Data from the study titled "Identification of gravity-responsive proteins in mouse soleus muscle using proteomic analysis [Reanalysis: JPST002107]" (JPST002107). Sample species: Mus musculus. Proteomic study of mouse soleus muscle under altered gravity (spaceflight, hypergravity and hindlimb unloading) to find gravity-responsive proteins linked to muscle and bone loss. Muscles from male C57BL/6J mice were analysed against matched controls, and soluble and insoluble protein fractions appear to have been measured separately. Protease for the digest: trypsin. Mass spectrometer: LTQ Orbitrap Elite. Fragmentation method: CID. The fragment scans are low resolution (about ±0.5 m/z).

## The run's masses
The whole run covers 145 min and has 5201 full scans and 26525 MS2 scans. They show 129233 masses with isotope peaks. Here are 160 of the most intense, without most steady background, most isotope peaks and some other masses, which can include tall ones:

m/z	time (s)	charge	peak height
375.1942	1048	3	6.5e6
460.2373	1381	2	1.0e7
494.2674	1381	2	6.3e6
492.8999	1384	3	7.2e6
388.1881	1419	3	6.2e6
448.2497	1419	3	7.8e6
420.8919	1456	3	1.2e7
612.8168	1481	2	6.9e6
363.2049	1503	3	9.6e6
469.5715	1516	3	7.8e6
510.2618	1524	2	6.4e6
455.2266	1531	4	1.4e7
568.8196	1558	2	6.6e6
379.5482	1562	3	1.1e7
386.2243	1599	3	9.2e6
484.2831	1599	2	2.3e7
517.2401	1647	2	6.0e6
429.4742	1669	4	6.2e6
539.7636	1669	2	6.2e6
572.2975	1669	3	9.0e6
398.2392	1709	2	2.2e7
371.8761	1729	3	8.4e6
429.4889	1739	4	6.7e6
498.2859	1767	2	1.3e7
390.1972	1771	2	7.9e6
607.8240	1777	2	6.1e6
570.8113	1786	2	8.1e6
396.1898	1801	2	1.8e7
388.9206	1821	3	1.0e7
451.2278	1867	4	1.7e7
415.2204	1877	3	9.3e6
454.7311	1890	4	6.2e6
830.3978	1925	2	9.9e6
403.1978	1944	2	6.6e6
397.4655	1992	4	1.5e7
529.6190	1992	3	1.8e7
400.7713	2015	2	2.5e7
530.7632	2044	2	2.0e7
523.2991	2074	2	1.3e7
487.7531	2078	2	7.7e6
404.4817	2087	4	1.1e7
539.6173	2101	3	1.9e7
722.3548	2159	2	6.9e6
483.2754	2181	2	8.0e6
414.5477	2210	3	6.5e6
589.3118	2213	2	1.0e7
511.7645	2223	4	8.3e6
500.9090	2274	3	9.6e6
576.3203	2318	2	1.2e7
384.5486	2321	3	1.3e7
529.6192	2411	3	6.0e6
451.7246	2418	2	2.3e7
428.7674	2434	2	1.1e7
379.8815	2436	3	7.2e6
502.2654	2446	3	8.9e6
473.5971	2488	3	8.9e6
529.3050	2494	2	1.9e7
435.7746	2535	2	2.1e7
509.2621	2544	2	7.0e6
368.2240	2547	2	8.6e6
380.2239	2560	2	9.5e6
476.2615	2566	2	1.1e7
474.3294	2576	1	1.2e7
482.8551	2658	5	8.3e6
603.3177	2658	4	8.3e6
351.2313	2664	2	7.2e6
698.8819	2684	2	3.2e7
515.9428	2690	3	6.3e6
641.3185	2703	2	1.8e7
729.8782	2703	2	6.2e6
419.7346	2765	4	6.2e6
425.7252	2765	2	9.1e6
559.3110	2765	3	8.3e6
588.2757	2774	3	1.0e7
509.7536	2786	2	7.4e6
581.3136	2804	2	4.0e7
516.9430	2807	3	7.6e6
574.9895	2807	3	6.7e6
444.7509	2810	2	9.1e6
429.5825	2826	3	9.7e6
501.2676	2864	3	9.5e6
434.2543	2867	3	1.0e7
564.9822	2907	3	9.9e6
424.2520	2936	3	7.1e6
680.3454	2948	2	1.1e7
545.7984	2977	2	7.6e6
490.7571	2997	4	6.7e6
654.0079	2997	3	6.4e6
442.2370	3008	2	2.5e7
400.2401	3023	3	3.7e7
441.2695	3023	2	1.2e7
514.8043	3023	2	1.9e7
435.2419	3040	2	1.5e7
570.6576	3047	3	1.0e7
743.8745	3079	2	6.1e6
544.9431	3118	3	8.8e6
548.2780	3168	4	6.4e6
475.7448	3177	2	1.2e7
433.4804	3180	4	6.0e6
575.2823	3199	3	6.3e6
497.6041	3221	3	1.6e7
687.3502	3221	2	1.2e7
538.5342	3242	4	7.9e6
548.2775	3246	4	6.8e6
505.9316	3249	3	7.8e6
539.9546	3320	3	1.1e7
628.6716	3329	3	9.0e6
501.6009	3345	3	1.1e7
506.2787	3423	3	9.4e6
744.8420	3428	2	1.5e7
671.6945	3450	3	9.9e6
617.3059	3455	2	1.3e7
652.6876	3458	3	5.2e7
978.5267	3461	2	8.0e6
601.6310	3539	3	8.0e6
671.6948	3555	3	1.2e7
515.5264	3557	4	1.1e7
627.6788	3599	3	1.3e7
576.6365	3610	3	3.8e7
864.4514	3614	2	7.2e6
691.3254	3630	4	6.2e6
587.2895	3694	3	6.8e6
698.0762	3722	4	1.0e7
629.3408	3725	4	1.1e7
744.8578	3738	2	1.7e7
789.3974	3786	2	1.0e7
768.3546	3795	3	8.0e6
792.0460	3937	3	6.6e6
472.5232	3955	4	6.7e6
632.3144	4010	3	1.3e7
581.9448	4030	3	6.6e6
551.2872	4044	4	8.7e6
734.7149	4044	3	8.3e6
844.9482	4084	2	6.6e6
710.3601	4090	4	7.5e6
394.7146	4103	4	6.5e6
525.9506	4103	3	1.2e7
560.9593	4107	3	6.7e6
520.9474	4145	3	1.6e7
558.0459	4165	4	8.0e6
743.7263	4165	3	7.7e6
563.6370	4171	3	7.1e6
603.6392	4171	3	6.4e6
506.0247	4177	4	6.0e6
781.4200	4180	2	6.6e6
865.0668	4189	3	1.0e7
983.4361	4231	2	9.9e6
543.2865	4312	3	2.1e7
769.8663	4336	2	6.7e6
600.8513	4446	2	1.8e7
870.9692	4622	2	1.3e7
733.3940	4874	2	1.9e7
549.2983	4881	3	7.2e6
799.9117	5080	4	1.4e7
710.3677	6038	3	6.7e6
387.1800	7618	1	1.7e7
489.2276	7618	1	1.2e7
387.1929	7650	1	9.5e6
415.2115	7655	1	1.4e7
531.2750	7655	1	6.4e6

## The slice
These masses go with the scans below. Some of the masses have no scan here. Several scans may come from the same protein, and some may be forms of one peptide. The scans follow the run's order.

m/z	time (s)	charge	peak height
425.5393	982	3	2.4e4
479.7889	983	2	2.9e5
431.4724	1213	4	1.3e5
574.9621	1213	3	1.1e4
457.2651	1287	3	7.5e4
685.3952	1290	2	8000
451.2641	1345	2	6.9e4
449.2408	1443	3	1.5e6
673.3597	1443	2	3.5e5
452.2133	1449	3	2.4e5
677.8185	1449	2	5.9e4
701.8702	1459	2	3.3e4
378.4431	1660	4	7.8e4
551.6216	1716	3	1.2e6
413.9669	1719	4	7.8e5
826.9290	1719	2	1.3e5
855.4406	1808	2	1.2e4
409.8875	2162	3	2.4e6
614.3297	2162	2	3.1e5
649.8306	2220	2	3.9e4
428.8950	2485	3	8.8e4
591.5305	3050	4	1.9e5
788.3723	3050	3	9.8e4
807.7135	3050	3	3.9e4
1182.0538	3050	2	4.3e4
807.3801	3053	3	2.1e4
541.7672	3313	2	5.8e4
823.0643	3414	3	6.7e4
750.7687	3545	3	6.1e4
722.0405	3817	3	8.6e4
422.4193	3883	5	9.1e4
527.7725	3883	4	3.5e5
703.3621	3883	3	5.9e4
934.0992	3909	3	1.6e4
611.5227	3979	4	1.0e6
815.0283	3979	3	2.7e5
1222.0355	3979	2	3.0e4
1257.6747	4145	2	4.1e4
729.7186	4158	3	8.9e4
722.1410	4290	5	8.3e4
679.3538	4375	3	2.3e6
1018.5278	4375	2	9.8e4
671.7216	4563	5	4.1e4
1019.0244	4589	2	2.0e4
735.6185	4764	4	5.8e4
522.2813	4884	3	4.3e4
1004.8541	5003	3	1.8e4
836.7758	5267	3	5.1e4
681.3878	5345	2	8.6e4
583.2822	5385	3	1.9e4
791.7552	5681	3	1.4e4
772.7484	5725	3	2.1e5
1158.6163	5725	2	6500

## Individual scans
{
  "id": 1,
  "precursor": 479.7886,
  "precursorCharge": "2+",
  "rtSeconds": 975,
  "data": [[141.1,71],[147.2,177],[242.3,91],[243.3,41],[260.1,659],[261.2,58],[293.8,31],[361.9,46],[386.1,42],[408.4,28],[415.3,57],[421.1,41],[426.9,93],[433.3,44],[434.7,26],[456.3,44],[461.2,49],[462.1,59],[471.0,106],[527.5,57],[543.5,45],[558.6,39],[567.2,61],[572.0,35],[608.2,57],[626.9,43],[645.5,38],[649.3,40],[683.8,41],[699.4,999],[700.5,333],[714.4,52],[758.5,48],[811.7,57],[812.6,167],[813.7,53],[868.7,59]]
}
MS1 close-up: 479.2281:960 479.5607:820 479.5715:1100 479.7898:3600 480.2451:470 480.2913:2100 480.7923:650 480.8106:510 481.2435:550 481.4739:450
ID: DSGRIVAIK
Certainty: 45%
Competing matches: RKLEGDLK (prob. 15%); other (prob. 40%)
More than one peptide fits the precursor and some of the fragments.
Fragment ions (first sequence): 147.2: y1 | 242.3: y2-H2O or b3-H2O | 260.1: b3 or y2 | 471.0: parent-H2O²⁺ | 543.5: y5 | 699.4: y6 or b7 | 812.6: b8 | 813.7: b8+i

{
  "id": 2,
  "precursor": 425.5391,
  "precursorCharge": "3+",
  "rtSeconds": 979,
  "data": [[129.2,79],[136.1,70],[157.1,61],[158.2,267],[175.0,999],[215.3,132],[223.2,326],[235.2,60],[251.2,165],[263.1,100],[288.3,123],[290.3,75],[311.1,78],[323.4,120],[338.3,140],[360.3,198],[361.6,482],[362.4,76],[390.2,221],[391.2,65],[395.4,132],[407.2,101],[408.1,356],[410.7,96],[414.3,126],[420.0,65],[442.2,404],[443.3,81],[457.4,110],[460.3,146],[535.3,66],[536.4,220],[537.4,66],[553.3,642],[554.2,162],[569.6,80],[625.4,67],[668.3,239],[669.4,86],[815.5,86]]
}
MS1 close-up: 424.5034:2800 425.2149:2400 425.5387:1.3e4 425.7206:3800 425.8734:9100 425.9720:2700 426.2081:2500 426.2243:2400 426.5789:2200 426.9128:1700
ID: (cam)-HKHFDQSYR
Certainty: 45%
Competing matches: HK(cam)HFDQSYR (prob. 20%); H(cam)KHFDQSYR (prob. 5%); other (prob. 30%)
Localization is not certain.
Fragment ions (first sequence): 136.1: immonium Y | 157.1: y1-H2O | 158.2: y1-NH3 | 175.0: y1 | 338.3: y2 | 361.6: b5²⁺ | 407.2: y3-H2O | 408.1: y6²⁺ | 442.2: b3-H2O | 460.3: b3 | 535.3: y4-H2O | 553.3: y4 | 554.2: y4+i | 668.3: y5 | 669.4: y5+i | 815.5: y6

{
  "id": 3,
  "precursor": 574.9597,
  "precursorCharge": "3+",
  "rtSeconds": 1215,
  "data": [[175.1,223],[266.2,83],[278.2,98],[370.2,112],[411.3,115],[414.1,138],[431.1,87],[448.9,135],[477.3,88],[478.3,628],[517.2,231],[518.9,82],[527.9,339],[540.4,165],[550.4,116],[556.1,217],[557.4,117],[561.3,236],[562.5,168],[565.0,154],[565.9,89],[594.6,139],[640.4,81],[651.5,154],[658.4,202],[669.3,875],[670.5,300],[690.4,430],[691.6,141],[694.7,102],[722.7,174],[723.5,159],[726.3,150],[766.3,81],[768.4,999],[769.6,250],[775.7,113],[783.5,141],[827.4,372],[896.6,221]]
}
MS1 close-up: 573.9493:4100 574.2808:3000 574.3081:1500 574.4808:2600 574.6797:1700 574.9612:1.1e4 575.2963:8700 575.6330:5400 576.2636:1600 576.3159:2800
ID: RFQEEHKVEEVHR
Certainty: 99%
Fragment ions: 175.1: y1 | 411.3: y3 | 448.9: y7²⁺ | 478.3: b7²⁺ | 518.9: b8-H2O²⁺ | 527.9: b8²⁺ | 540.4: y4 | 561.3: b4 | 669.3: y5 | 690.4: b5 | 768.4: y6 | 827.4: b6 | 896.6: y7

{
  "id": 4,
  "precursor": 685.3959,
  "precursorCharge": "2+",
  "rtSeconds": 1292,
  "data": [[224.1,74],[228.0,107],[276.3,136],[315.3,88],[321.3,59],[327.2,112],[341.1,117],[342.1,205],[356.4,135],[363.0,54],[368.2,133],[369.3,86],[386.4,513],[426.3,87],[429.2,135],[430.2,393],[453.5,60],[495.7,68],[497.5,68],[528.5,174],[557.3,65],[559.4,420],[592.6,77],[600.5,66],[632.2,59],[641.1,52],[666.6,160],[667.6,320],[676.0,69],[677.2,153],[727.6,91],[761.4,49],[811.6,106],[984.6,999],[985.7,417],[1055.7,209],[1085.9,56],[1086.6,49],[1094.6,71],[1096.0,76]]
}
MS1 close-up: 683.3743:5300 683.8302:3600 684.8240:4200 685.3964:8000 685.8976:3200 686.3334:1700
ID: SVKAPTVKPGETR
Certainty: 98%
Fragment ions: 276.3: y2 | 315.3: b3 | 368.2: b4-H2O | 386.4: b4 | 528.5: y10²⁺ | 559.4: y5 | 592.6: y11²⁺ | 811.6: b8 | 984.6: y9 | 985.7: y9+i | 1055.7: y10 | 1094.6: b11

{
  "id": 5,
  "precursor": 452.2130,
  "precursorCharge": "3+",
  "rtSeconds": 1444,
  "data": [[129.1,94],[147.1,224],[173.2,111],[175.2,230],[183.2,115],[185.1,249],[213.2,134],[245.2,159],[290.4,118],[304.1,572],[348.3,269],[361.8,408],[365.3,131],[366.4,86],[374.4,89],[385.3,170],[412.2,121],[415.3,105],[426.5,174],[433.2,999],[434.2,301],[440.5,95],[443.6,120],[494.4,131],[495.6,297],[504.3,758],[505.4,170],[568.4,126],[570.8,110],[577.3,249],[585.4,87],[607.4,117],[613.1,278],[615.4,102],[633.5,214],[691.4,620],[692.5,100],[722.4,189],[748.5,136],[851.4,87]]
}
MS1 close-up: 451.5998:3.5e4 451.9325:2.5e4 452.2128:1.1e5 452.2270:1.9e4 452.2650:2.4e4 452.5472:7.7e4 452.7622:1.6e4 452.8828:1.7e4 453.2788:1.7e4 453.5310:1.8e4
ID: VQHELDEAEER
Certainty: 99%
Fragment ions: 175.2: y1 | 183.2: b3²⁺ | 304.1: y2 | 348.3: b3-NH3 | 361.8: b6²⁺ | 365.3: b3 | 415.3: y3-H2O | 426.5: b7²⁺ | 433.2: y3 | 434.2: y3+i | 494.4: b4 | 504.3: y4 | 505.4: y4+i | 607.4: b5 | 633.5: y5 | 722.4: b6 | 748.5: y6 | 851.4: b7

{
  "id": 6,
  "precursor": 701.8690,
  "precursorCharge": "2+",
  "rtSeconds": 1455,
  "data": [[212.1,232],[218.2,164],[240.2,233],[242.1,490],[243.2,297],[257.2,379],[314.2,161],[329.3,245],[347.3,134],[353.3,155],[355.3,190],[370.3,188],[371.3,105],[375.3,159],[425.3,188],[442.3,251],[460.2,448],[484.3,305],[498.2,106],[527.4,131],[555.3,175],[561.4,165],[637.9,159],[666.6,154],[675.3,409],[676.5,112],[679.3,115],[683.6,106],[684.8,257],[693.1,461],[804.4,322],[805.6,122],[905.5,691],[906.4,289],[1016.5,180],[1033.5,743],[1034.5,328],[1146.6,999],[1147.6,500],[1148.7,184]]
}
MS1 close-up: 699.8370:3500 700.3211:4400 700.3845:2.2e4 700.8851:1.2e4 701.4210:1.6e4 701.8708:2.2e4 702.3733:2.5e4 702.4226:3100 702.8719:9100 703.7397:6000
ID: (cam)-AKLQTENGELSR
Certainty: 65%
Competing matches: AK(cam)LQTENGELSR (prob. 10%); other (prob. 25%)
Localization is not certain.
Fragment ions (first sequence): 240.2: b2-NH3 | 257.2: b2 | 329.3: y6-H2O²⁺ | 353.3: b3-NH3 | 370.3: b3 | 375.3: y3 | 498.2: b4 | 561.4: y5 | 637.9: y11²⁺ | 675.3: y6 | 676.5: y6+i | 693.1: parent-H2O²⁺ | 804.4: y7 | 805.6: y7+i | 905.5: y8 | 906.4: y8+i | 1016.5: y9-NH3 | 1033.5: y9 | 1034.5: y9+i | 1146.6: y10 | 1147.6: y10+i

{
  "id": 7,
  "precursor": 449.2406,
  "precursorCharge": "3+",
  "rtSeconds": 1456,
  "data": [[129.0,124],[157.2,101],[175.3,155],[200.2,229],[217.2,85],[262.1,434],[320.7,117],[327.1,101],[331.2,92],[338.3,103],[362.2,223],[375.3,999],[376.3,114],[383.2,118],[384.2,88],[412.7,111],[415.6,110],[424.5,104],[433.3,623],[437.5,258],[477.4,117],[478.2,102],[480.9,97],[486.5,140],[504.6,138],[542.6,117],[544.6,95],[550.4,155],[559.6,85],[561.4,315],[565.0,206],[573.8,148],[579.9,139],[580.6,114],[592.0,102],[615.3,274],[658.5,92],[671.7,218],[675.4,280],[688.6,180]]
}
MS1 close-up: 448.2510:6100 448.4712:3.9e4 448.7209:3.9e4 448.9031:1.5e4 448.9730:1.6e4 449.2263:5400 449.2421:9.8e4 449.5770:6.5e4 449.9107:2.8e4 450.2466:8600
ID: AKLQTENGELSR
Certainty: 99%
Fragment ions: 157.2: y1-H2O or b3²⁺ | 175.3: y1 | 200.2: b2 | 262.1: y2 | 338.3: y6²⁺ | 375.3: y3 | 376.3: y3+i | 486.5: b9²⁺ | 504.6: y4 | 561.4: y5 | 573.8: y10²⁺ | 675.4: y6

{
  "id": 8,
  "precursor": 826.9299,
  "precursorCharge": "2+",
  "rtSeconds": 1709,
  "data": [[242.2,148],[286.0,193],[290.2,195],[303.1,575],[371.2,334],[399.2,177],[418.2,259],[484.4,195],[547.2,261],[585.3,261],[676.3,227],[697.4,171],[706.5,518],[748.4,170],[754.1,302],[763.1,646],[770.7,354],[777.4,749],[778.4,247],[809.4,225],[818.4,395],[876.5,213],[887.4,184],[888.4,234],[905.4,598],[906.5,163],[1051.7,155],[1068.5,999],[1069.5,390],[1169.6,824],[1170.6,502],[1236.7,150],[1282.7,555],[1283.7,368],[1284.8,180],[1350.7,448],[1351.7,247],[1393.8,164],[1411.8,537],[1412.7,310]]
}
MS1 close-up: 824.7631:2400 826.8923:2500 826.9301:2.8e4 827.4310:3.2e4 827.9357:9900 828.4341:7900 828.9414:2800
ID: IKELTYQTEEDRK
Certainty: 99%
Fragment ions: 242.2: b2 | 303.1: y2 | 371.2: b3 | 418.2: y3 | 484.4: b4 | 547.2: y4 | 585.3: b5 | 676.3: y5 | 697.4: y11-H2O²⁺ | 706.5: y11²⁺ | 748.4: b6 | 754.1: b12²⁺ | 770.7: y12²⁺ | 777.4: y6 | 778.4: y6+i | 818.4: parent-H2O²⁺ | 876.5: b7 | 887.4: y7-H2O | 888.4: y7-NH3 | 905.4: y7 | 906.5: y7+i | 1068.5: y8 | 1069.5: y8+i | 1169.6: y9 | 1170.6: y9+i | 1282.7: y10 | 1283.7: y10+i | 1350.7: b11 | 1351.7: b11+i | 1393.8: y11-H2O | 1411.8: y11 | 1412.7: y11+i

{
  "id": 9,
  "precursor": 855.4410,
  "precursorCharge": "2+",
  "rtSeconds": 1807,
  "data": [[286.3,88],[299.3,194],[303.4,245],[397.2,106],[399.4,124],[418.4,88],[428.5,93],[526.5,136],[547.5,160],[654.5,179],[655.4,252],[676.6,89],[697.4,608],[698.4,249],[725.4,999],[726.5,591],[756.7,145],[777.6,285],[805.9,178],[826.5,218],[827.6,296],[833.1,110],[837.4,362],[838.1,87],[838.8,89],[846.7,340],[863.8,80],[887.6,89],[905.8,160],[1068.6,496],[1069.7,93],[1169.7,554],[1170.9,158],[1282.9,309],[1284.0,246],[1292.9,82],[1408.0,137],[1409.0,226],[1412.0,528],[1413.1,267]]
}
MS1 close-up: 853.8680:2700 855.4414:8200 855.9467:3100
ID: (cam)-IKELTYQTEEDRK
Certainty: 50%
Competing matches: IK(cam)ELTYQTEEDRK (prob. 25%); other (prob. 25%)
Localization is not certain.
Fragment ions (first sequence): 286.3: y2-NH3 | 299.3: b2 | 303.4: y2 | 418.4: y3 | 428.5: b3 | 547.5: y4 | 676.6: y5 | 777.6: y6 | 805.9: b6 | 846.7: parent-H2O²⁺ | 887.6: y7-H2O | 905.8: y7 | 1068.6: y8 | 1069.7: y8+i | 1169.7: y9 | 1282.9: y10 | 1284.0: y10+i | 1292.9: b10 | 1408.0: b11 | 1412.0: y11 | 1413.1: y11+i

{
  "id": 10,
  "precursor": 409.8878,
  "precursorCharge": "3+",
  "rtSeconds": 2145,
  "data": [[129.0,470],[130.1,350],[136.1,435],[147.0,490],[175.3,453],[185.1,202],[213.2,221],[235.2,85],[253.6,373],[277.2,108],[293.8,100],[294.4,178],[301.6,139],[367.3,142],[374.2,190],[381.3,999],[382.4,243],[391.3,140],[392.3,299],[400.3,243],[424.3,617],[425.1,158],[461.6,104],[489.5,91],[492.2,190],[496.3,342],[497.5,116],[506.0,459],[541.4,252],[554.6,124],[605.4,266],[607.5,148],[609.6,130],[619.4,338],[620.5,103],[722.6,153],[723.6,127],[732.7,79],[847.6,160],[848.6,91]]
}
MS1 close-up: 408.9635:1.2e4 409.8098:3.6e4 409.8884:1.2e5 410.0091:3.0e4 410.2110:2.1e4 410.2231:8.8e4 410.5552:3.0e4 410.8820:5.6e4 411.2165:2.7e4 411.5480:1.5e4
ID: HRPDLIDYAK
Certainty: 99%
Fragment ions: 136.1: immonium Y | 147.0: y1 | 253.6: b4²⁺ | 277.2: b2-NH3 | 374.2: b3-NH3 | 381.3: y3 | 382.4: y3+i | 391.3: b3 | 424.3: b7²⁺ | 496.3: y4 | 506.0: b8²⁺ | 541.4: b9²⁺ | 619.4: b5 | 620.5: b5+i | 722.6: y6 | 732.7: b6 | 847.6: b7 | 848.6: b7+i

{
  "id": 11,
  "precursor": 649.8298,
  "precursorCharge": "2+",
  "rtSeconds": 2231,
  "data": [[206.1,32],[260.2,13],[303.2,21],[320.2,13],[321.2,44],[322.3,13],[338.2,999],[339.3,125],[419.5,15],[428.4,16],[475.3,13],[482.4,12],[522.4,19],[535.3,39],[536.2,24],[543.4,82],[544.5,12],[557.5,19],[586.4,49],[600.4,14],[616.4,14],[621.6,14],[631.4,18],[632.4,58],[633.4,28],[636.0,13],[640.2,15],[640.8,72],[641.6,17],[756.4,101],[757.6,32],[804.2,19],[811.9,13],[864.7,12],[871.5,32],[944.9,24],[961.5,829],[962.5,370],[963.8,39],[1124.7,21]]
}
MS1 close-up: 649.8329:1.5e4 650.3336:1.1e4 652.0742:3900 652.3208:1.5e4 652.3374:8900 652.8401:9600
ID: HSIFTPQ(deam)TNPR
Certainty: 25%
Competing matches: other (prob. 75%)
Fragment ions: 321.2: b3-NH3 | 338.2: b3 | 586.4: b5 | 640.8: parent-H2O²⁺ | 961.5: y8 | 962.5: y8+i | 1124.7: b10

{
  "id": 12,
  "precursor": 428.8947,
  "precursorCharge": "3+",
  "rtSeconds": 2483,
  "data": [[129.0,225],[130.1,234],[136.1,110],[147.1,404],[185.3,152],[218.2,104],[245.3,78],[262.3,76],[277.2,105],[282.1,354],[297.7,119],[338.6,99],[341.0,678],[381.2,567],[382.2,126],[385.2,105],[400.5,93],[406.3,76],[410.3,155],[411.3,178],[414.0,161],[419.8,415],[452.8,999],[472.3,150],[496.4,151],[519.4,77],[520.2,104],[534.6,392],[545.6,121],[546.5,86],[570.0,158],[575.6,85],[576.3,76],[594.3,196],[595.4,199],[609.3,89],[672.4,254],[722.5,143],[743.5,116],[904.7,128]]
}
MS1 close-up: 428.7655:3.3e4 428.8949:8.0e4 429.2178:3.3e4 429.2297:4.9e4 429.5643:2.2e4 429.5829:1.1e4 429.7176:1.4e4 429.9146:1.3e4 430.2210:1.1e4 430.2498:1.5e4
ID: (cam)-HRPDLIDYAK
Certainty: 45%
Competing matches: H(cam)RPDLIDYAK (prob. 20%); HRPD(cam)LIDYAK (prob. 5%); other (prob. 30%)
Localization is not certain.
Fragment ions (first sequence): 136.1: immonium Y | 147.1: y1 | 218.2: y2 | 282.1: b4²⁺ | 338.6: b5²⁺ | 381.2: y3 | 382.2: y3+i | 410.3: y7-H2O²⁺ | 452.8: b7²⁺ | 496.4: y4 | 534.6: b8²⁺ | 570.0: b9²⁺ | 609.3: y5 | 722.5: y6 | 904.7: b7

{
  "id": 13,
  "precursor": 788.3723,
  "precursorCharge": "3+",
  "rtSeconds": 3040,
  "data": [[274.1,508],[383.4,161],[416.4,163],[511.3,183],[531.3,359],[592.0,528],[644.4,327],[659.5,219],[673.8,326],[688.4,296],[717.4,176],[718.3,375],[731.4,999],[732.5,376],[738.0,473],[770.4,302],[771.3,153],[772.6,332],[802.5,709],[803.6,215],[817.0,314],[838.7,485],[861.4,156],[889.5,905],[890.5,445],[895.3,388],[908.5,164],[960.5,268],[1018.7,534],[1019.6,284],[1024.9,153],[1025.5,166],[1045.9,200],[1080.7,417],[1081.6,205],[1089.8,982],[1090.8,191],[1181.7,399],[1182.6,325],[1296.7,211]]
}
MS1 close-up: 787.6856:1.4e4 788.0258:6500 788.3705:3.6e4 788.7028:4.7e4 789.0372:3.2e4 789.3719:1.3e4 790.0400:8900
ID: GKEEMLNQHDYESASLQEVR
Certainty: 99%
Fragment ions: 274.1: y2 | 531.3: y4 | 592.0: b10²⁺ | 644.4: y5 | 688.4: b6 | 717.4: y12²⁺ | 731.4: y6 | 732.5: y6+i | 738.0: b12²⁺ | 772.6: b13-H2O²⁺ or y13-H2O²⁺ | 802.5: y7 | 803.6: y7+i | 817.0: b14²⁺ | 838.7: y14²⁺ | 889.5: y8 | 890.5: y8+i | 895.3: y15²⁺ | 960.5: y16²⁺ | 1018.7: y9 | 1019.6: y9+i | 1024.9: y17²⁺ | 1045.9: b18²⁺ | 1089.8: y18²⁺ | 1181.7: y10 | 1296.7: y11

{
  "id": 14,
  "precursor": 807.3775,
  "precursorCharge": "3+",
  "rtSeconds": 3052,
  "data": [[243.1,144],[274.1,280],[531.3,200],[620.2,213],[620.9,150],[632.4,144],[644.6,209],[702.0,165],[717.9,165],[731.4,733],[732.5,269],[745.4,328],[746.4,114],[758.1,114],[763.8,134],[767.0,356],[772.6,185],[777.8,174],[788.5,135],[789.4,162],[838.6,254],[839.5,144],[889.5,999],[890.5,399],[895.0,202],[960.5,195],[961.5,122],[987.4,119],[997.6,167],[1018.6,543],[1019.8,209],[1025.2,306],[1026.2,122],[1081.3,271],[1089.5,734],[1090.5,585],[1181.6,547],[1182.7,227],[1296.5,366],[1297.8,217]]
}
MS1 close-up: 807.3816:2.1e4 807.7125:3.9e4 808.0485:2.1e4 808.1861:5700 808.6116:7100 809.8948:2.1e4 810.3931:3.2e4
ID: (cam)-GKEEMLNQHDYESASLQEVR
Certainty: 40%
Competing matches: GK(cam)EEMLNQHDYESASLQEVR (prob. 35%); other (prob. 25%)
Localization is not certain.
Fragment ions (first sequence): 243.1: b2 | 274.1: y2 | 531.3: y4 | 620.2: b10²⁺ | 702.0: b11²⁺ | 731.4: y6 | 732.5: y6+i | 745.4: b6 | 746.4: b6+i | 838.6: y14²⁺ | 889.5: y8 | 890.5: y8+i | 895.0: y15²⁺ | 960.5: y16²⁺ | 987.4: b8 | 1018.6: y9 | 1025.2: y17²⁺ | 1089.5: y18²⁺ | 1181.6: y10 | 1182.7: y10+i | 1296.5: y11

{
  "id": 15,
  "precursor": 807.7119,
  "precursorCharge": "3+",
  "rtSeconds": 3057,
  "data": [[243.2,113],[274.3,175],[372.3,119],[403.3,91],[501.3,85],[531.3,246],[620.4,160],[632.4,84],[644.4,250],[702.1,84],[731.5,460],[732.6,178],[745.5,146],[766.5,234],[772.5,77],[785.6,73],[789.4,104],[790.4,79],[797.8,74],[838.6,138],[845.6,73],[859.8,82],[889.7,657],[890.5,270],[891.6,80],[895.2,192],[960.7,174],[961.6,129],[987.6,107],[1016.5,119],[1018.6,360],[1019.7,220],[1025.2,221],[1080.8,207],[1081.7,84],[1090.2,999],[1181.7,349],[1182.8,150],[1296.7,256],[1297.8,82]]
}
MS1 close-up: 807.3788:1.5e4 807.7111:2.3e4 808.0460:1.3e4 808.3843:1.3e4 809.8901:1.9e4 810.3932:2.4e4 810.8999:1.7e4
ID: GK(cm)EEMLNQHDYESASLQEVR
Certainty: 40%
Competing matches: other (prob. 60%)
Fragment ions: 274.3: y2 | 403.3: y3 | 531.3: y4 | 644.4: y5 | 731.5: y6 | 732.6: y6+i | 772.5: y13-H2O²⁺ | 785.6: y7-NH3 | 838.6: y14²⁺ | 889.7: b15²⁺ or y8 | 895.2: y15²⁺ | 960.7: y16²⁺ | 1018.6: y9 | 1019.7: y9+i | 1025.2: y17²⁺ | 1181.7: y10 | 1296.7: y11 | 1297.8: y11+i

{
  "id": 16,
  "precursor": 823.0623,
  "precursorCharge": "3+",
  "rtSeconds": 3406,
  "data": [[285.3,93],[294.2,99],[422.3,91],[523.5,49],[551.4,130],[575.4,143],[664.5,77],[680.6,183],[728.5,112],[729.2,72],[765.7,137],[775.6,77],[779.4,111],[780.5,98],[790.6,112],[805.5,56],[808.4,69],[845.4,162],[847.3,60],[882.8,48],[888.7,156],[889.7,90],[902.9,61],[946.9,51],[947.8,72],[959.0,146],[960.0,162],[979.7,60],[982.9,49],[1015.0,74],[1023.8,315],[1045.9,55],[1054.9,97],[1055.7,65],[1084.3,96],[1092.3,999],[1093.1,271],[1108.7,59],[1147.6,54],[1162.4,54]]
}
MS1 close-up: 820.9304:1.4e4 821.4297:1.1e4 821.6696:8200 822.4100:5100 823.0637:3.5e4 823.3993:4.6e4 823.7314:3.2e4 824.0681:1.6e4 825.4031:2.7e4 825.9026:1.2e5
ID: (cam)-VQHELDEAEERADIAESQVNK
Certainty: 70%
Competing matches: other (prob. 30%)
Fragment ions: 285.3: b2 | 422.3: b3 | 551.4: b4 | 575.4: y5 | 664.5: b5 | 680.6: y12²⁺ | 728.5: y19³⁺ | 775.6: y7 | 779.4: b6 | 790.6: b13²⁺ | 845.4: y15²⁺ | 847.3: b14²⁺ | 882.8: b15²⁺ | 888.7: y8 | 889.7: y8+i | 902.9: y16²⁺ | 959.0: y17²⁺ | 979.7: b8 | 1023.8: y18²⁺ | 1054.9: b18²⁺ | 1092.3: y19²⁺ | 1108.7: b9

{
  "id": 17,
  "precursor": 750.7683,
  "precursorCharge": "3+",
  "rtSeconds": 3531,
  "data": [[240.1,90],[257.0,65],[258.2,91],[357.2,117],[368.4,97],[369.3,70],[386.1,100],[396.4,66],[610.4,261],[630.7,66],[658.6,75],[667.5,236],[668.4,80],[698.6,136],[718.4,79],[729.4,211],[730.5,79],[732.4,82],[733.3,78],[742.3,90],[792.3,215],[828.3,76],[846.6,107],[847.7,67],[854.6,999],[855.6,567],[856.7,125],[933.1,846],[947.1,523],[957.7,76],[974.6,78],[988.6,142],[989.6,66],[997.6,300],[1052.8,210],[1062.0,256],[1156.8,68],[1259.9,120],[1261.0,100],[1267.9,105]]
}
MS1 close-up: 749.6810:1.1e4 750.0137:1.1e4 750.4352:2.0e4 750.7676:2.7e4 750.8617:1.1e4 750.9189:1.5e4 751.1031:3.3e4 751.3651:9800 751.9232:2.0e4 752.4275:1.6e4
ID: unknown

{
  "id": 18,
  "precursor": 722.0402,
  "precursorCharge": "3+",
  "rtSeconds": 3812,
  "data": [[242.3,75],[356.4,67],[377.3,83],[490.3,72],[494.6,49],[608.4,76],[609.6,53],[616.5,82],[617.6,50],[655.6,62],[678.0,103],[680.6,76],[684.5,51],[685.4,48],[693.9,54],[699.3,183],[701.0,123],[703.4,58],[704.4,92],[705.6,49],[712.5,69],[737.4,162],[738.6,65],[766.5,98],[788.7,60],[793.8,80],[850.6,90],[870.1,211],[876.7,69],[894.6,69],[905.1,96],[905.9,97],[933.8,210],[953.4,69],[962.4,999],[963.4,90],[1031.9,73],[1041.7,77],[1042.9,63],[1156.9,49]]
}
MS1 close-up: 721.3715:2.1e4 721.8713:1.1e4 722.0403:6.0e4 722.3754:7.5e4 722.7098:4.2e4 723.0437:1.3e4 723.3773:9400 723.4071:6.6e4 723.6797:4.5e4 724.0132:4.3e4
ID: LKNAYEESLEHLETFK(cam)R
Certainty: 35%
Competing matches: other (prob. 65%)
Fragment ions: 242.3: b2 | 356.4: b3 | 490.3: y3-NH3 | 494.6: y7²⁺ | 608.4: y4 | 737.4: y5 | 738.6: y5+i | 850.6: y6 | 905.1: y14²⁺ | 962.4: y15²⁺

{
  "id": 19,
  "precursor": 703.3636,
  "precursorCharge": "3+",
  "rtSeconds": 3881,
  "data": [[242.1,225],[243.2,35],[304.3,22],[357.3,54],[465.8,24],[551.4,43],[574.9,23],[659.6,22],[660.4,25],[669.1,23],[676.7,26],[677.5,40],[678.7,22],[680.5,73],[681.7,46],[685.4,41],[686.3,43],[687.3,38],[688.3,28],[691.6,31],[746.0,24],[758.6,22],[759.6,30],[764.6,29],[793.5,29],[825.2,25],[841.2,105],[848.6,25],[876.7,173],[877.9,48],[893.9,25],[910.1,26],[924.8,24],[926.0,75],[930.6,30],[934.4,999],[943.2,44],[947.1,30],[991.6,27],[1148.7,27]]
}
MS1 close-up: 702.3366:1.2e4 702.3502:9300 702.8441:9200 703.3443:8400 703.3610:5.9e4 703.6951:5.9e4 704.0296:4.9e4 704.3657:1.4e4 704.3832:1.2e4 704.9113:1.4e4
ID: LKN(deam)AYEESLEHLETFKR
Certainty: 90%
Fragment ions: 242.1: b2 | 357.3: b3 | 465.8: y7²⁺ | 551.4: y4 | 680.5: y5 | 759.6: y12²⁺ | 793.5: y6 | 841.2: y13²⁺ | 876.7: y14²⁺ | 930.6: y7 | 934.4: y15²⁺

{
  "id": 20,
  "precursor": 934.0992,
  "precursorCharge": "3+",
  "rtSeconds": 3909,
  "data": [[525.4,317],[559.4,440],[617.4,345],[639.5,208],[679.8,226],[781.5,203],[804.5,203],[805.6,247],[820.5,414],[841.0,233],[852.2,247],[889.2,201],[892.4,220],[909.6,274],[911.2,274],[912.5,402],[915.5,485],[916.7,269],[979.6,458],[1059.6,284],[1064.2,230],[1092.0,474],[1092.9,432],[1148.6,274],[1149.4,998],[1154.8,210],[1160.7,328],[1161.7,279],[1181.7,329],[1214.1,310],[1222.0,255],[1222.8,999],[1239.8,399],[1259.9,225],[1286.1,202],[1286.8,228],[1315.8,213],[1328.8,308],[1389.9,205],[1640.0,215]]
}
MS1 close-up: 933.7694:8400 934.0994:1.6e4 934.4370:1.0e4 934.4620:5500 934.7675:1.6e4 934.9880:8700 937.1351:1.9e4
ID: VEKFIYENHPDVFSDSSMDHFQK isolated at M+1
Certainty: 99%
Fragment ions: 559.4: y4 | 617.4: b5 | 805.6: y6 | 820.5: y14²⁺ | 889.2: y15²⁺ | 892.4: y7 | 909.6: b7 | 911.2: b15²⁺ | 979.6: y8 | 1092.0: y18²⁺ | 1148.6: y19²⁺ | 1160.7: b9 | 1161.7: b9+i | 1181.7: y10 | 1222.0: y20²⁺ | 1239.8: b10-H2O | 1286.1: y21²⁺ | 1328.8: y11 | 1640.0: y14

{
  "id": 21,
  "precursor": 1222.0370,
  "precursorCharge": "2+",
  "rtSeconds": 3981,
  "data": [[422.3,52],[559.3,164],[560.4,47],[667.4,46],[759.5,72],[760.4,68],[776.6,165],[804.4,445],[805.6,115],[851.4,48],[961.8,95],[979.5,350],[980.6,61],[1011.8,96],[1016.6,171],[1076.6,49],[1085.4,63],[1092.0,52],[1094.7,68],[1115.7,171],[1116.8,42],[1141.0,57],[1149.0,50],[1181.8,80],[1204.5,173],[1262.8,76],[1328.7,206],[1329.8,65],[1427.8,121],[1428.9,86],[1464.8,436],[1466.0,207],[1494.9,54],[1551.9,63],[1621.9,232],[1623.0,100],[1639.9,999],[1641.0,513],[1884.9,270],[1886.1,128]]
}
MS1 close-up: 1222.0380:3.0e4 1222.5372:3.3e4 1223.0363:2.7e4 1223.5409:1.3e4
ID: FIYENHPDVFSDSSMDHFQK
Certainty: 99%
Fragment ions: 422.3: y3 | 559.3: y4 | 560.4: y4+i | 667.4: b5 | 776.6: a6 | 804.4: b6 | 805.6: y6 | 979.5: y8 | 980.6: y8+i | 1011.8: b17²⁺ | 1016.6: b8 | 1076.6: y9-H2O | 1092.0: y18²⁺ | 1094.7: y9 | 1115.7: b9 | 1116.8: b9+i | 1181.8: y10 | 1262.8: b10 | 1328.7: y11 | 1329.8: y11+i | 1427.8: y12 | 1428.9: y12+i | 1464.8: b12 | 1466.0: b12+i | 1551.9: b13 | 1621.9: y14-H2O or b14-NH3 | 1639.9: y14 | 1641.0: y14+i | 1884.9: b16 | 1886.1: b16+i

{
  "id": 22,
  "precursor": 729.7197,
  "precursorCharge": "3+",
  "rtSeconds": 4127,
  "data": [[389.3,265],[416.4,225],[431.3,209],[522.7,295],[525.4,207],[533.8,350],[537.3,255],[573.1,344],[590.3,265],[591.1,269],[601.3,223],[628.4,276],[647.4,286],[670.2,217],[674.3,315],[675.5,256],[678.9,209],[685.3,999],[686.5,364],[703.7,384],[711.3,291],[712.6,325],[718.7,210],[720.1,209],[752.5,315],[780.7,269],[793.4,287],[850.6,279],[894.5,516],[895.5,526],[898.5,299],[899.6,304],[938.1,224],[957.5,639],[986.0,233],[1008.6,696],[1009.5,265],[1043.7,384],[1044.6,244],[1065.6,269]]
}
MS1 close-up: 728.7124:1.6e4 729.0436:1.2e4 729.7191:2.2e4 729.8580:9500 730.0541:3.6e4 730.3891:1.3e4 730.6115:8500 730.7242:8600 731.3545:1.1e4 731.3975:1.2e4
ID: no confident match

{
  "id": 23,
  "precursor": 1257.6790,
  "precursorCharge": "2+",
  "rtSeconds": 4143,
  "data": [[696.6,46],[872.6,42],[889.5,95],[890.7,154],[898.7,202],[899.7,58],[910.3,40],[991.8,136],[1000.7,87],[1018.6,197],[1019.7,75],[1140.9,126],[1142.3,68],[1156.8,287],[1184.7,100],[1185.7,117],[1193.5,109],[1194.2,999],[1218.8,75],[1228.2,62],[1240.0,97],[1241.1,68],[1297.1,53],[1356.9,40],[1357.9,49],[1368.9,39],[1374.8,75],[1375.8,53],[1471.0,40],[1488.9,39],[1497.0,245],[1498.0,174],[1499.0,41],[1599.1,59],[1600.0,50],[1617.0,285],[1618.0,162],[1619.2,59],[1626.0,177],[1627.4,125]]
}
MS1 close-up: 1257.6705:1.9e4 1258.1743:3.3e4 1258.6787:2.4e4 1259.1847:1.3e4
ID: none found

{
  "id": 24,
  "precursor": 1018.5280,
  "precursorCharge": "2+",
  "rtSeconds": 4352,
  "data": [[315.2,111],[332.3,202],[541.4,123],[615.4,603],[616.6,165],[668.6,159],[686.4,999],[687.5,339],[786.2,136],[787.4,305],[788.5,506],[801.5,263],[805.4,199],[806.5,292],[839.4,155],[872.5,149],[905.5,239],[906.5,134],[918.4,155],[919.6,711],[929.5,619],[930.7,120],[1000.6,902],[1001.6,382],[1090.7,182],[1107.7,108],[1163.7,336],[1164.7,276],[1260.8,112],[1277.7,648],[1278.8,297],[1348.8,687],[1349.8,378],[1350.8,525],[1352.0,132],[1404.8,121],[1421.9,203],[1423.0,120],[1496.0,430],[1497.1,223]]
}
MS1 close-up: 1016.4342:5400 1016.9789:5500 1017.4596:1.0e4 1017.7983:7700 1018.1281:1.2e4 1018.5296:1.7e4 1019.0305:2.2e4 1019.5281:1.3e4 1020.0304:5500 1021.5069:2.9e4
ID: LLSNLFANYAGADAPADKGK
Certainty: 99%
Fragment ions: 315.2: y3-NH3 | 332.3: y3 | 541.4: b5 | 615.4: y6 | 686.4: y7 | 687.5: y7+i | 801.5: y8 | 872.5: y9 | 905.5: y18²⁺ | 929.5: y10 | 930.7: y10+i | 1000.6: y11 | 1001.6: y11+i | 1090.7: b10-NH3 | 1107.7: b10 | 1163.7: y12 | 1260.8: y13-NH3 | 1277.7: y13 | 1278.8: y13+i | 1348.8: y14 | 1349.8: y14+i | 1350.8: b13 | 1404.8: b14-NH3 | 1421.9: b14 | 1423.0: b14+i | 1496.0: y15 | 1497.1: y15+i

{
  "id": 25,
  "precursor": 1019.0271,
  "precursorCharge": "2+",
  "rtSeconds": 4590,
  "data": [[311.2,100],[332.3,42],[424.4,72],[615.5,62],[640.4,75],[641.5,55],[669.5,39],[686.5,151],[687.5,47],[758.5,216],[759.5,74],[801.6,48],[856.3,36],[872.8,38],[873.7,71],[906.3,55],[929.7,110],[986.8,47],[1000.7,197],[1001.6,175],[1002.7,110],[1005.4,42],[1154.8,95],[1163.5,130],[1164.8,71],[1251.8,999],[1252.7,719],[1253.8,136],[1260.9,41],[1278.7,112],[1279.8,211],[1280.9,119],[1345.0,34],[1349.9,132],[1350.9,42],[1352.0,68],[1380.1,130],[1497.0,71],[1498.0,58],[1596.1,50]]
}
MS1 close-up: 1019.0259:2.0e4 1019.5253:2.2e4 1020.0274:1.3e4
Relative to scan 24, this peptide measures about 1.00 Da heavier. Shared peaks include that scan's y3, y6, y7, y8, y9, y10, y11 and y12.
ID: LLSNLFAN(deam)YAGADAPADKGK
Certainty: 70%
Competing matches: LLSNLFANYAGADAPADKGK isolated at M+1 (prob. 15%); other (prob. 15%)
The extra dalton could be deamidation or an isotope peak.
Fragment ions (first sequence): 332.3: y3 | 615.5: y6 | 669.5: y7-NH3 | 686.5: y7 | 687.5: y7+i | 801.6: y8 | 872.8: y9 | 906.3: y18²⁺ | 929.7: y10 | 1000.7: y11 | 1163.5: y12 | 1260.9: y13-H2O | 1278.7: y13 | 1349.9: y14 | 1350.9: y14+i | 1352.0: b13 | 1497.0: y15 | 1498.0: y15+i

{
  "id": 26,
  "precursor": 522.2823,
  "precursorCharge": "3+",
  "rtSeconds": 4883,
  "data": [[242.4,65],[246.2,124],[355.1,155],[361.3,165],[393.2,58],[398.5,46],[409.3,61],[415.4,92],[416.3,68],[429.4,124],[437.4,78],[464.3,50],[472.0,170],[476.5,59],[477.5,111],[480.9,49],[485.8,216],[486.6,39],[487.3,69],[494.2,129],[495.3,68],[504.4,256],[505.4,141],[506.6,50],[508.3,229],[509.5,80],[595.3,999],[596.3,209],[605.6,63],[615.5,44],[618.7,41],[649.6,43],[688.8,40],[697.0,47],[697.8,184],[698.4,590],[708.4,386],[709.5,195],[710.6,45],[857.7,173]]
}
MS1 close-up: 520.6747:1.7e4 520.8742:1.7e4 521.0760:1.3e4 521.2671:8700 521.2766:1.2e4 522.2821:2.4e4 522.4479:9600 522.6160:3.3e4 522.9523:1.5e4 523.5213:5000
ID: LKIQKDMLN(deam)EGFK
Certainty: 30%
Competing matches: other (prob. 70%)
Fragment ions: 429.4: b7²⁺ | 485.8: b8²⁺ | 595.3: y5 | 596.3: y5+i | 708.4: y6 | 709.5: y6+i | 857.7: b7

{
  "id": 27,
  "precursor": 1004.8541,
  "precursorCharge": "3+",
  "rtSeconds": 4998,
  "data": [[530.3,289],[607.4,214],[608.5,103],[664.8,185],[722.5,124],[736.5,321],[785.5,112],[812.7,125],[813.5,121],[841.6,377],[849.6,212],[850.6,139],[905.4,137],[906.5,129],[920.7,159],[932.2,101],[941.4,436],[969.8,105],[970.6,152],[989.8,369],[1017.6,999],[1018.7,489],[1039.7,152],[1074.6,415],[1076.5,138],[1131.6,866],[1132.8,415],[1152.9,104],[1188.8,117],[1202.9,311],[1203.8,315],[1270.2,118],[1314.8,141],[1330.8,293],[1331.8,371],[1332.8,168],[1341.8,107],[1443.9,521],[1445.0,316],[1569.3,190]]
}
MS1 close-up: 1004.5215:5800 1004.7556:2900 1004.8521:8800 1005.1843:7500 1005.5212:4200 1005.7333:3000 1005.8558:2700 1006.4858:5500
ID: KDQTPGK(cm)GTLEDQIIQANPALEAFGNAK
Certainty: 20%
Competing matches: K(cm)DQTPGKGTLEDQIIQANPALEAFGNAK (prob. 15%); other (prob. 65%)
Localization is not certain.
Fragment ions (first sequence): 607.4: y6 | 608.5: y6+i | 722.5: y14²⁺ or b20³⁺ | 736.5: y7 | 785.5: b14²⁺ or a7 | 849.6: y8 | 850.6: y8+i | 920.7: y9 | 941.4: b17²⁺ | 989.8: b18-H2O²⁺ | 1017.6: y10 | 1018.7: y10+i | 1131.6: y11 | 1202.9: y12 | 1203.8: b22²⁺ | 1330.8: y13 | 1443.9: y14 | 1445.0: y14+i

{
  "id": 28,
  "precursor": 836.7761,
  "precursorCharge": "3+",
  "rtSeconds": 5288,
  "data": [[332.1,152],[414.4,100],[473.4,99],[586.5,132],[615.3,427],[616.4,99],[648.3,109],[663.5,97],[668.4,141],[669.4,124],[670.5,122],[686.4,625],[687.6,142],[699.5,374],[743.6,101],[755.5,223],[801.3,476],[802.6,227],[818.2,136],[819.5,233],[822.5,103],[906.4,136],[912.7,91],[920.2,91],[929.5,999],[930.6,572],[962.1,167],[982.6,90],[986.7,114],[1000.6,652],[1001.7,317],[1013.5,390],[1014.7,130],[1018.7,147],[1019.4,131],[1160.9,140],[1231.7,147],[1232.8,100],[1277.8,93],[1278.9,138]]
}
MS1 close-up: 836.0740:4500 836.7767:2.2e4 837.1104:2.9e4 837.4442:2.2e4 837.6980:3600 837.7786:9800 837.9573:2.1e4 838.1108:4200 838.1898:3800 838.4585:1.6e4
Compared with scan 24, this peptide measures about 472.27 Da heavier. Shared peaks include scan 24's y3, y6, y7, y8, y10, y11 and y13. Moved by the same mass: scan 24's b5 to 1013.5 (b9 here).
ID: (cam)-SSLKLLSNLFANYAGADAPADKGK
Certainty: 70%
Competing matches: other (prob. 30%)
Fragment ions: 332.1: y3 | 473.4: b4 | 586.5: b5 | 615.3: y6 | 668.4: y7-H2O | 686.4: y7 | 699.5: b6 | 801.3: y8 | 929.5: y10 | 930.6: y10+i | 962.1: y19²⁺ | 1000.6: y11 | 1001.7: y11+i | 1013.5: b9 | 1014.7: b9+i | 1018.7: y20²⁺ | 1160.9: b10 | 1231.7: b11 | 1232.8: b11+i | 1277.8: y13

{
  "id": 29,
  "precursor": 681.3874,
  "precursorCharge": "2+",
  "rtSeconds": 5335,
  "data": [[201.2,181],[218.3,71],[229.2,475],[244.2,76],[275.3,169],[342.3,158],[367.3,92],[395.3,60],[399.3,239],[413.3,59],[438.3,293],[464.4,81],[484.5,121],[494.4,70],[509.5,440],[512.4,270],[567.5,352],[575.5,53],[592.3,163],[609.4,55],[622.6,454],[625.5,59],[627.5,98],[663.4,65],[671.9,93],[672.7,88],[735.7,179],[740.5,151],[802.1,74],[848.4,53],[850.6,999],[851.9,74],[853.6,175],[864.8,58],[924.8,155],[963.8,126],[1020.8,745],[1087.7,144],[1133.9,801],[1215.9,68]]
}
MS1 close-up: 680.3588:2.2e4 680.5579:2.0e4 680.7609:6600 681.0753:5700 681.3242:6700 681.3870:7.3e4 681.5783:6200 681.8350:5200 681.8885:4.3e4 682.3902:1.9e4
ID: VELGIDLLAYGAK
Certainty: 99%
Fragment ions: 201.2: a2 or y2-NH3 | 218.3: y2 | 229.2: b2 | 275.3: y3 | 342.3: b3 | 399.3: b4 | 438.3: y4 | 484.5: a5 | 494.4: b5-H2O | 509.5: y5 | 512.4: b5 | 567.5: y11²⁺ | 609.4: b6-H2O | 622.6: y6 | 627.5: b6 | 735.7: y7 | 740.5: b7 | 850.6: y8 | 853.6: b8 | 924.8: b9 | 963.8: y9 | 1020.8: y10 | 1087.7: b10 | 1133.9: y11 | 1215.9: b12

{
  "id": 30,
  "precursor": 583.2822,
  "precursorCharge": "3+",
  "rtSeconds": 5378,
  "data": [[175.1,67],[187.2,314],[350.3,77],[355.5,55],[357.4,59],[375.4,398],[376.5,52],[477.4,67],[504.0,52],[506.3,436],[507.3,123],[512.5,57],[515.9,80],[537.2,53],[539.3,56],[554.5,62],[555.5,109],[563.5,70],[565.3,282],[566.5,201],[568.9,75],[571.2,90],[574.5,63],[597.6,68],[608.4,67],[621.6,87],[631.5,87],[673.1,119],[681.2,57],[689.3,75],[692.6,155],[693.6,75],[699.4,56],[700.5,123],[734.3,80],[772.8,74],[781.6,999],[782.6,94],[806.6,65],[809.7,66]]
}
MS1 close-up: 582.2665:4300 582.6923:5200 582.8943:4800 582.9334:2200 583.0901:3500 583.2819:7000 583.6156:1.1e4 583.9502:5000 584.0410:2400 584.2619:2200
ID: SVYEKM(cam)FNWMVTR
Certainty: 40%
Competing matches: SVYEK(cam)MFNWMVTR (prob. 25%); SVYE(cam)KMFNWMVTR (prob. 5%); other (prob. 30%)
Localization is not certain.
Fragment ions (first sequence): 175.1: y1 | 187.2: b2 | 350.3: b3 | 375.4: y3 | 376.5: y3+i | 477.4: y7²⁺ | 506.3: y4 | 507.3: y4+i | 571.2: y8²⁺ | 692.6: y5 | 693.6: y5+i | 781.6: y11²⁺ | 806.6: y6

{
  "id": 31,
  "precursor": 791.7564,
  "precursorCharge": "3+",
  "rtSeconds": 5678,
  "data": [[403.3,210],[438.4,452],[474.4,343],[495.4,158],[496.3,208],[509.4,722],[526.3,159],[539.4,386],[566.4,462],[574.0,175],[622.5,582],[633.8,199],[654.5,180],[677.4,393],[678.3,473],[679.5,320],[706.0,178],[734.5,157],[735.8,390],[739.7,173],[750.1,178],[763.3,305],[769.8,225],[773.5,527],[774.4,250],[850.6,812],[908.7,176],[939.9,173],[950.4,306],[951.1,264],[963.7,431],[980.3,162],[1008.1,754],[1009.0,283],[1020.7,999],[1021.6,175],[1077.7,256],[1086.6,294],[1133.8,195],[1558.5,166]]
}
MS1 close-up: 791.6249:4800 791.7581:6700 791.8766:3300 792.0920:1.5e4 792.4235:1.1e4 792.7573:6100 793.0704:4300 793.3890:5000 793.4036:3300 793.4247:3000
Relative to scan 29, the neutral mass is about 1011.49 Da heavier. Recurring here: scan 29's y4, y5, y6, y7, y8, y9, y10 and y11.
ID: AMGVDPQQK(cam)VELGIDLLAYGAK
Certainty: 55%
Competing matches: AMGVDPQQKVE(cam)LGIDLLAYGAK (prob. 15%); other (prob. 30%)
Localization is not certain.
Fragment ions (first sequence): 438.4: y4 | 474.4: b5 | 509.4: y5 | 622.5: y6 | 677.4: b12²⁺ | 706.0: b13²⁺ | 735.8: y7 | 850.6: y8 | 950.4: y17²⁺ | 963.7: y9 | 1008.1: y18²⁺ | 1020.7: y10 | 1021.6: y10+i | 1086.6: y20²⁺ | 1133.8: y11

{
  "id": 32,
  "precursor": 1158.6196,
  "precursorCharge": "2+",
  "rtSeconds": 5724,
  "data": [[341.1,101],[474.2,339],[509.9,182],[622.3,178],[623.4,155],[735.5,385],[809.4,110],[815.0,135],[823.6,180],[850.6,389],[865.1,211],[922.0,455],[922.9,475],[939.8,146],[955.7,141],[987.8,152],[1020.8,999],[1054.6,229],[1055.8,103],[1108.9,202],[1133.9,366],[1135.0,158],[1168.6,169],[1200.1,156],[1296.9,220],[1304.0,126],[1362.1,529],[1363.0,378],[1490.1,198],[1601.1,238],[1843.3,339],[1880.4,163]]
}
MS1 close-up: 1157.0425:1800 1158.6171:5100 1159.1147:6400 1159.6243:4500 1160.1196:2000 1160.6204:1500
Relative to scan 29, the neutral mass is about 954.46 Da heavier. Shared peaks include scan 29's y6, y7, y8, y10 and y11. Shifted by that mass: scan 29's b3 to 1296.9 (b12 here).
ID: AMGVDPQQKVELGIDLLAYGAK
Certainty: 99%
Fragment ions: 474.2: b5 | 622.3: y6 | 735.5: y7 | 809.4: b8-H2O or y15²⁺ | 850.6: y8 | 922.0: y17²⁺ | 955.7: b9 | 1020.8: y10 | 1054.6: b10 | 1133.9: y11 | 1135.0: y11+i | 1296.9: b12 | 1362.1: y13 | 1363.0: y13+i | 1490.1: y14 | 1601.1: y15-NH3 | 1843.3: y17

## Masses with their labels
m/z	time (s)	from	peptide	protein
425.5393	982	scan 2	(cam)-HKHFDQSYR (only a guess)	Myom2, if the peptide is right
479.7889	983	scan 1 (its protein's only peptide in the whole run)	DSGRIVAIK (only a guess)	Cdkl2, if the peptide is right (rests on one peptide)
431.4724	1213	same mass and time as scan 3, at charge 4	RFQEEHKVEEVHR	Ttn
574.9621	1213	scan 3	RFQEEHKVEEVHR	Ttn
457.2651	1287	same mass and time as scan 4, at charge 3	SVKAPTVKPGETR	Ttn
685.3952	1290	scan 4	SVKAPTVKPGETR	Ttn
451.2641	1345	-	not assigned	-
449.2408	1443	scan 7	AKLQTENGELSR	Myh7
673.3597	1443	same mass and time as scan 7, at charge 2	AKLQTENGELSR	Myh7
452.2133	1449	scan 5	VQHELDEAEER	Myh7 (or a close relative)
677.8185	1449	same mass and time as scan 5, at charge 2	VQHELDEAEER	Myh7 (or a close relative)
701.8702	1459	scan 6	(cam)-AKLQTENGELSR (uncertain)	Myh7, if the peptide is right
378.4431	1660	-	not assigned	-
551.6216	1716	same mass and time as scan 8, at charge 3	IKELTYQTEEDRK	Myh7
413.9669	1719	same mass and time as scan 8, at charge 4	IKELTYQTEEDRK	Myh7
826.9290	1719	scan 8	IKELTYQTEEDRK	Myh7
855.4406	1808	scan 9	(cam)-IKELTYQTEEDRK (only a guess)	Myh7, if the peptide is right
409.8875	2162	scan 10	HRPDLIDYAK	Actn3
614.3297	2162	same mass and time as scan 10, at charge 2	HRPDLIDYAK	Actn3
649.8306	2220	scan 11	HSIFTPQ(deam)TNPR (only a guess)	Plg, if the peptide is right
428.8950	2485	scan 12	(cam)-HRPDLIDYAK (only a guess)	Actn3, if the peptide is right
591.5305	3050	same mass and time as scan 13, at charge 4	GKEEMLNQHDYESASLQEVR	Actn3
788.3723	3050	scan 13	GKEEMLNQHDYESASLQEVR	Actn3
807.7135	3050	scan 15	GK(cm)EEMLNQHDYESASLQEVR (only a guess)	Actn3, if the peptide is right
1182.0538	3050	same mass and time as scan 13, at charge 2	GKEEMLNQHDYESASLQEVR	Actn3
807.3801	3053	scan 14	(cam)-GKEEMLNQHDYESASLQEVR (only a guess)	Actn3, if the peptide is right
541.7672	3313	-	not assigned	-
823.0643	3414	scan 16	(cam)-VQHELDEAEERADIAESQVNK (uncertain)	Myh7 (or a close relative), if the peptide is right
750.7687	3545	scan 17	not assigned	-
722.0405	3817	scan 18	LKNAYEESLEHLETFK(cam)R (only a guess)	Myh7 (or a close relative), if the peptide is right
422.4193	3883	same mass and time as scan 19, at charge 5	LKN(deam)AYEESLEHLETFKR	Myh7 (or a close relative)
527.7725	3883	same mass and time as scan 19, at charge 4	LKN(deam)AYEESLEHLETFKR	Myh7 (or a close relative)
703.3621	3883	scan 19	LKN(deam)AYEESLEHLETFKR	Myh7 (or a close relative)
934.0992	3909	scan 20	VEKFIYENHPDVFSDSSMDHFQK isolated at M+1	Myoz1
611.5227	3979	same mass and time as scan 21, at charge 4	FIYENHPDVFSDSSMDHFQK	Myoz1
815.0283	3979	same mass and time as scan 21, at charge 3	FIYENHPDVFSDSSMDHFQK	Myoz1
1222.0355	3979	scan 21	FIYENHPDVFSDSSMDHFQK	Myoz1
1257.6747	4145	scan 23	not assigned	-
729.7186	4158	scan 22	not assigned	-
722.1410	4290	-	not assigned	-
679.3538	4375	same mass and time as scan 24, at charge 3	LLSNLFANYAGADAPADKGK	Myh7
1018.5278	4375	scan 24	LLSNLFANYAGADAPADKGK	Myh7
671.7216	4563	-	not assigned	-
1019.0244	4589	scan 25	LLSNLFAN(deam)YAGADAPADKGK (uncertain)	Myh7
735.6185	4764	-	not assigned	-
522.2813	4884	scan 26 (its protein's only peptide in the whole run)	LKIQKDMLN(deam)EGFK (only a guess)	Gbp7, if the peptide is right (rests on one peptide)
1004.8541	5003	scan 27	KDQTPGK(cm)GTLEDQIIQANPALEAFGNAK (only a guess)	Myh7, if the peptide is right
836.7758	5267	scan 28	(cam)-SSLKLLSNLFANYAGADAPADKGK (uncertain)	Myh7, if the peptide is right
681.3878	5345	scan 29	VELGIDLLAYGAK	Myoz1
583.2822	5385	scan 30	SVYEKM(cam)FNWMVTR (only a guess)	Myh7 (or a close relative), if the peptide is right
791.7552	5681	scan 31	AMGVDPQQK(cam)VELGIDLLAYGAK (uncertain)	Myoz1, if the peptide is right
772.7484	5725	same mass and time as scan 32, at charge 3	AMGVDPQQKVELGIDLLAYGAK	Myoz1
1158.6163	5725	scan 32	AMGVDPQQKVELGIDLLAYGAK	Myoz1

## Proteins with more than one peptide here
- Scans 3 and 4: 2 peptides of Titin (Ttn, A2ASS6). These scans cover residues 859-871 and 11342-11354 of its 35213 residues.
- Scans 5, 7, 8, 19, 24 and 25: 5 peptides of Myosin-7 (Myh7, Q91Z83). These scans cover residues 616-635, 1278-1289, 1484-1500, 1847-1859 and 1899-1909 of its 1935 residues. 2 of the peptides could also come from a close relative. Scans 6, 9, 16, 18, 27, 28 and 30 may belong here too.
- Scans 10 and 13: 2 peptides of Alpha-actinin-3 (Actn3, O88990). These scans cover residues 199-208 and 425-444 of its 900 residues. Scans 12, 14 and 15 may belong here too.
- Scans 20, 21, 29 and 32: 4 peptides of Myozenin-1 (Myoz1, Q9JK37). These scans cover residues 67-89 and 188-209 of its 296 residues. Scan 31 may belong here too.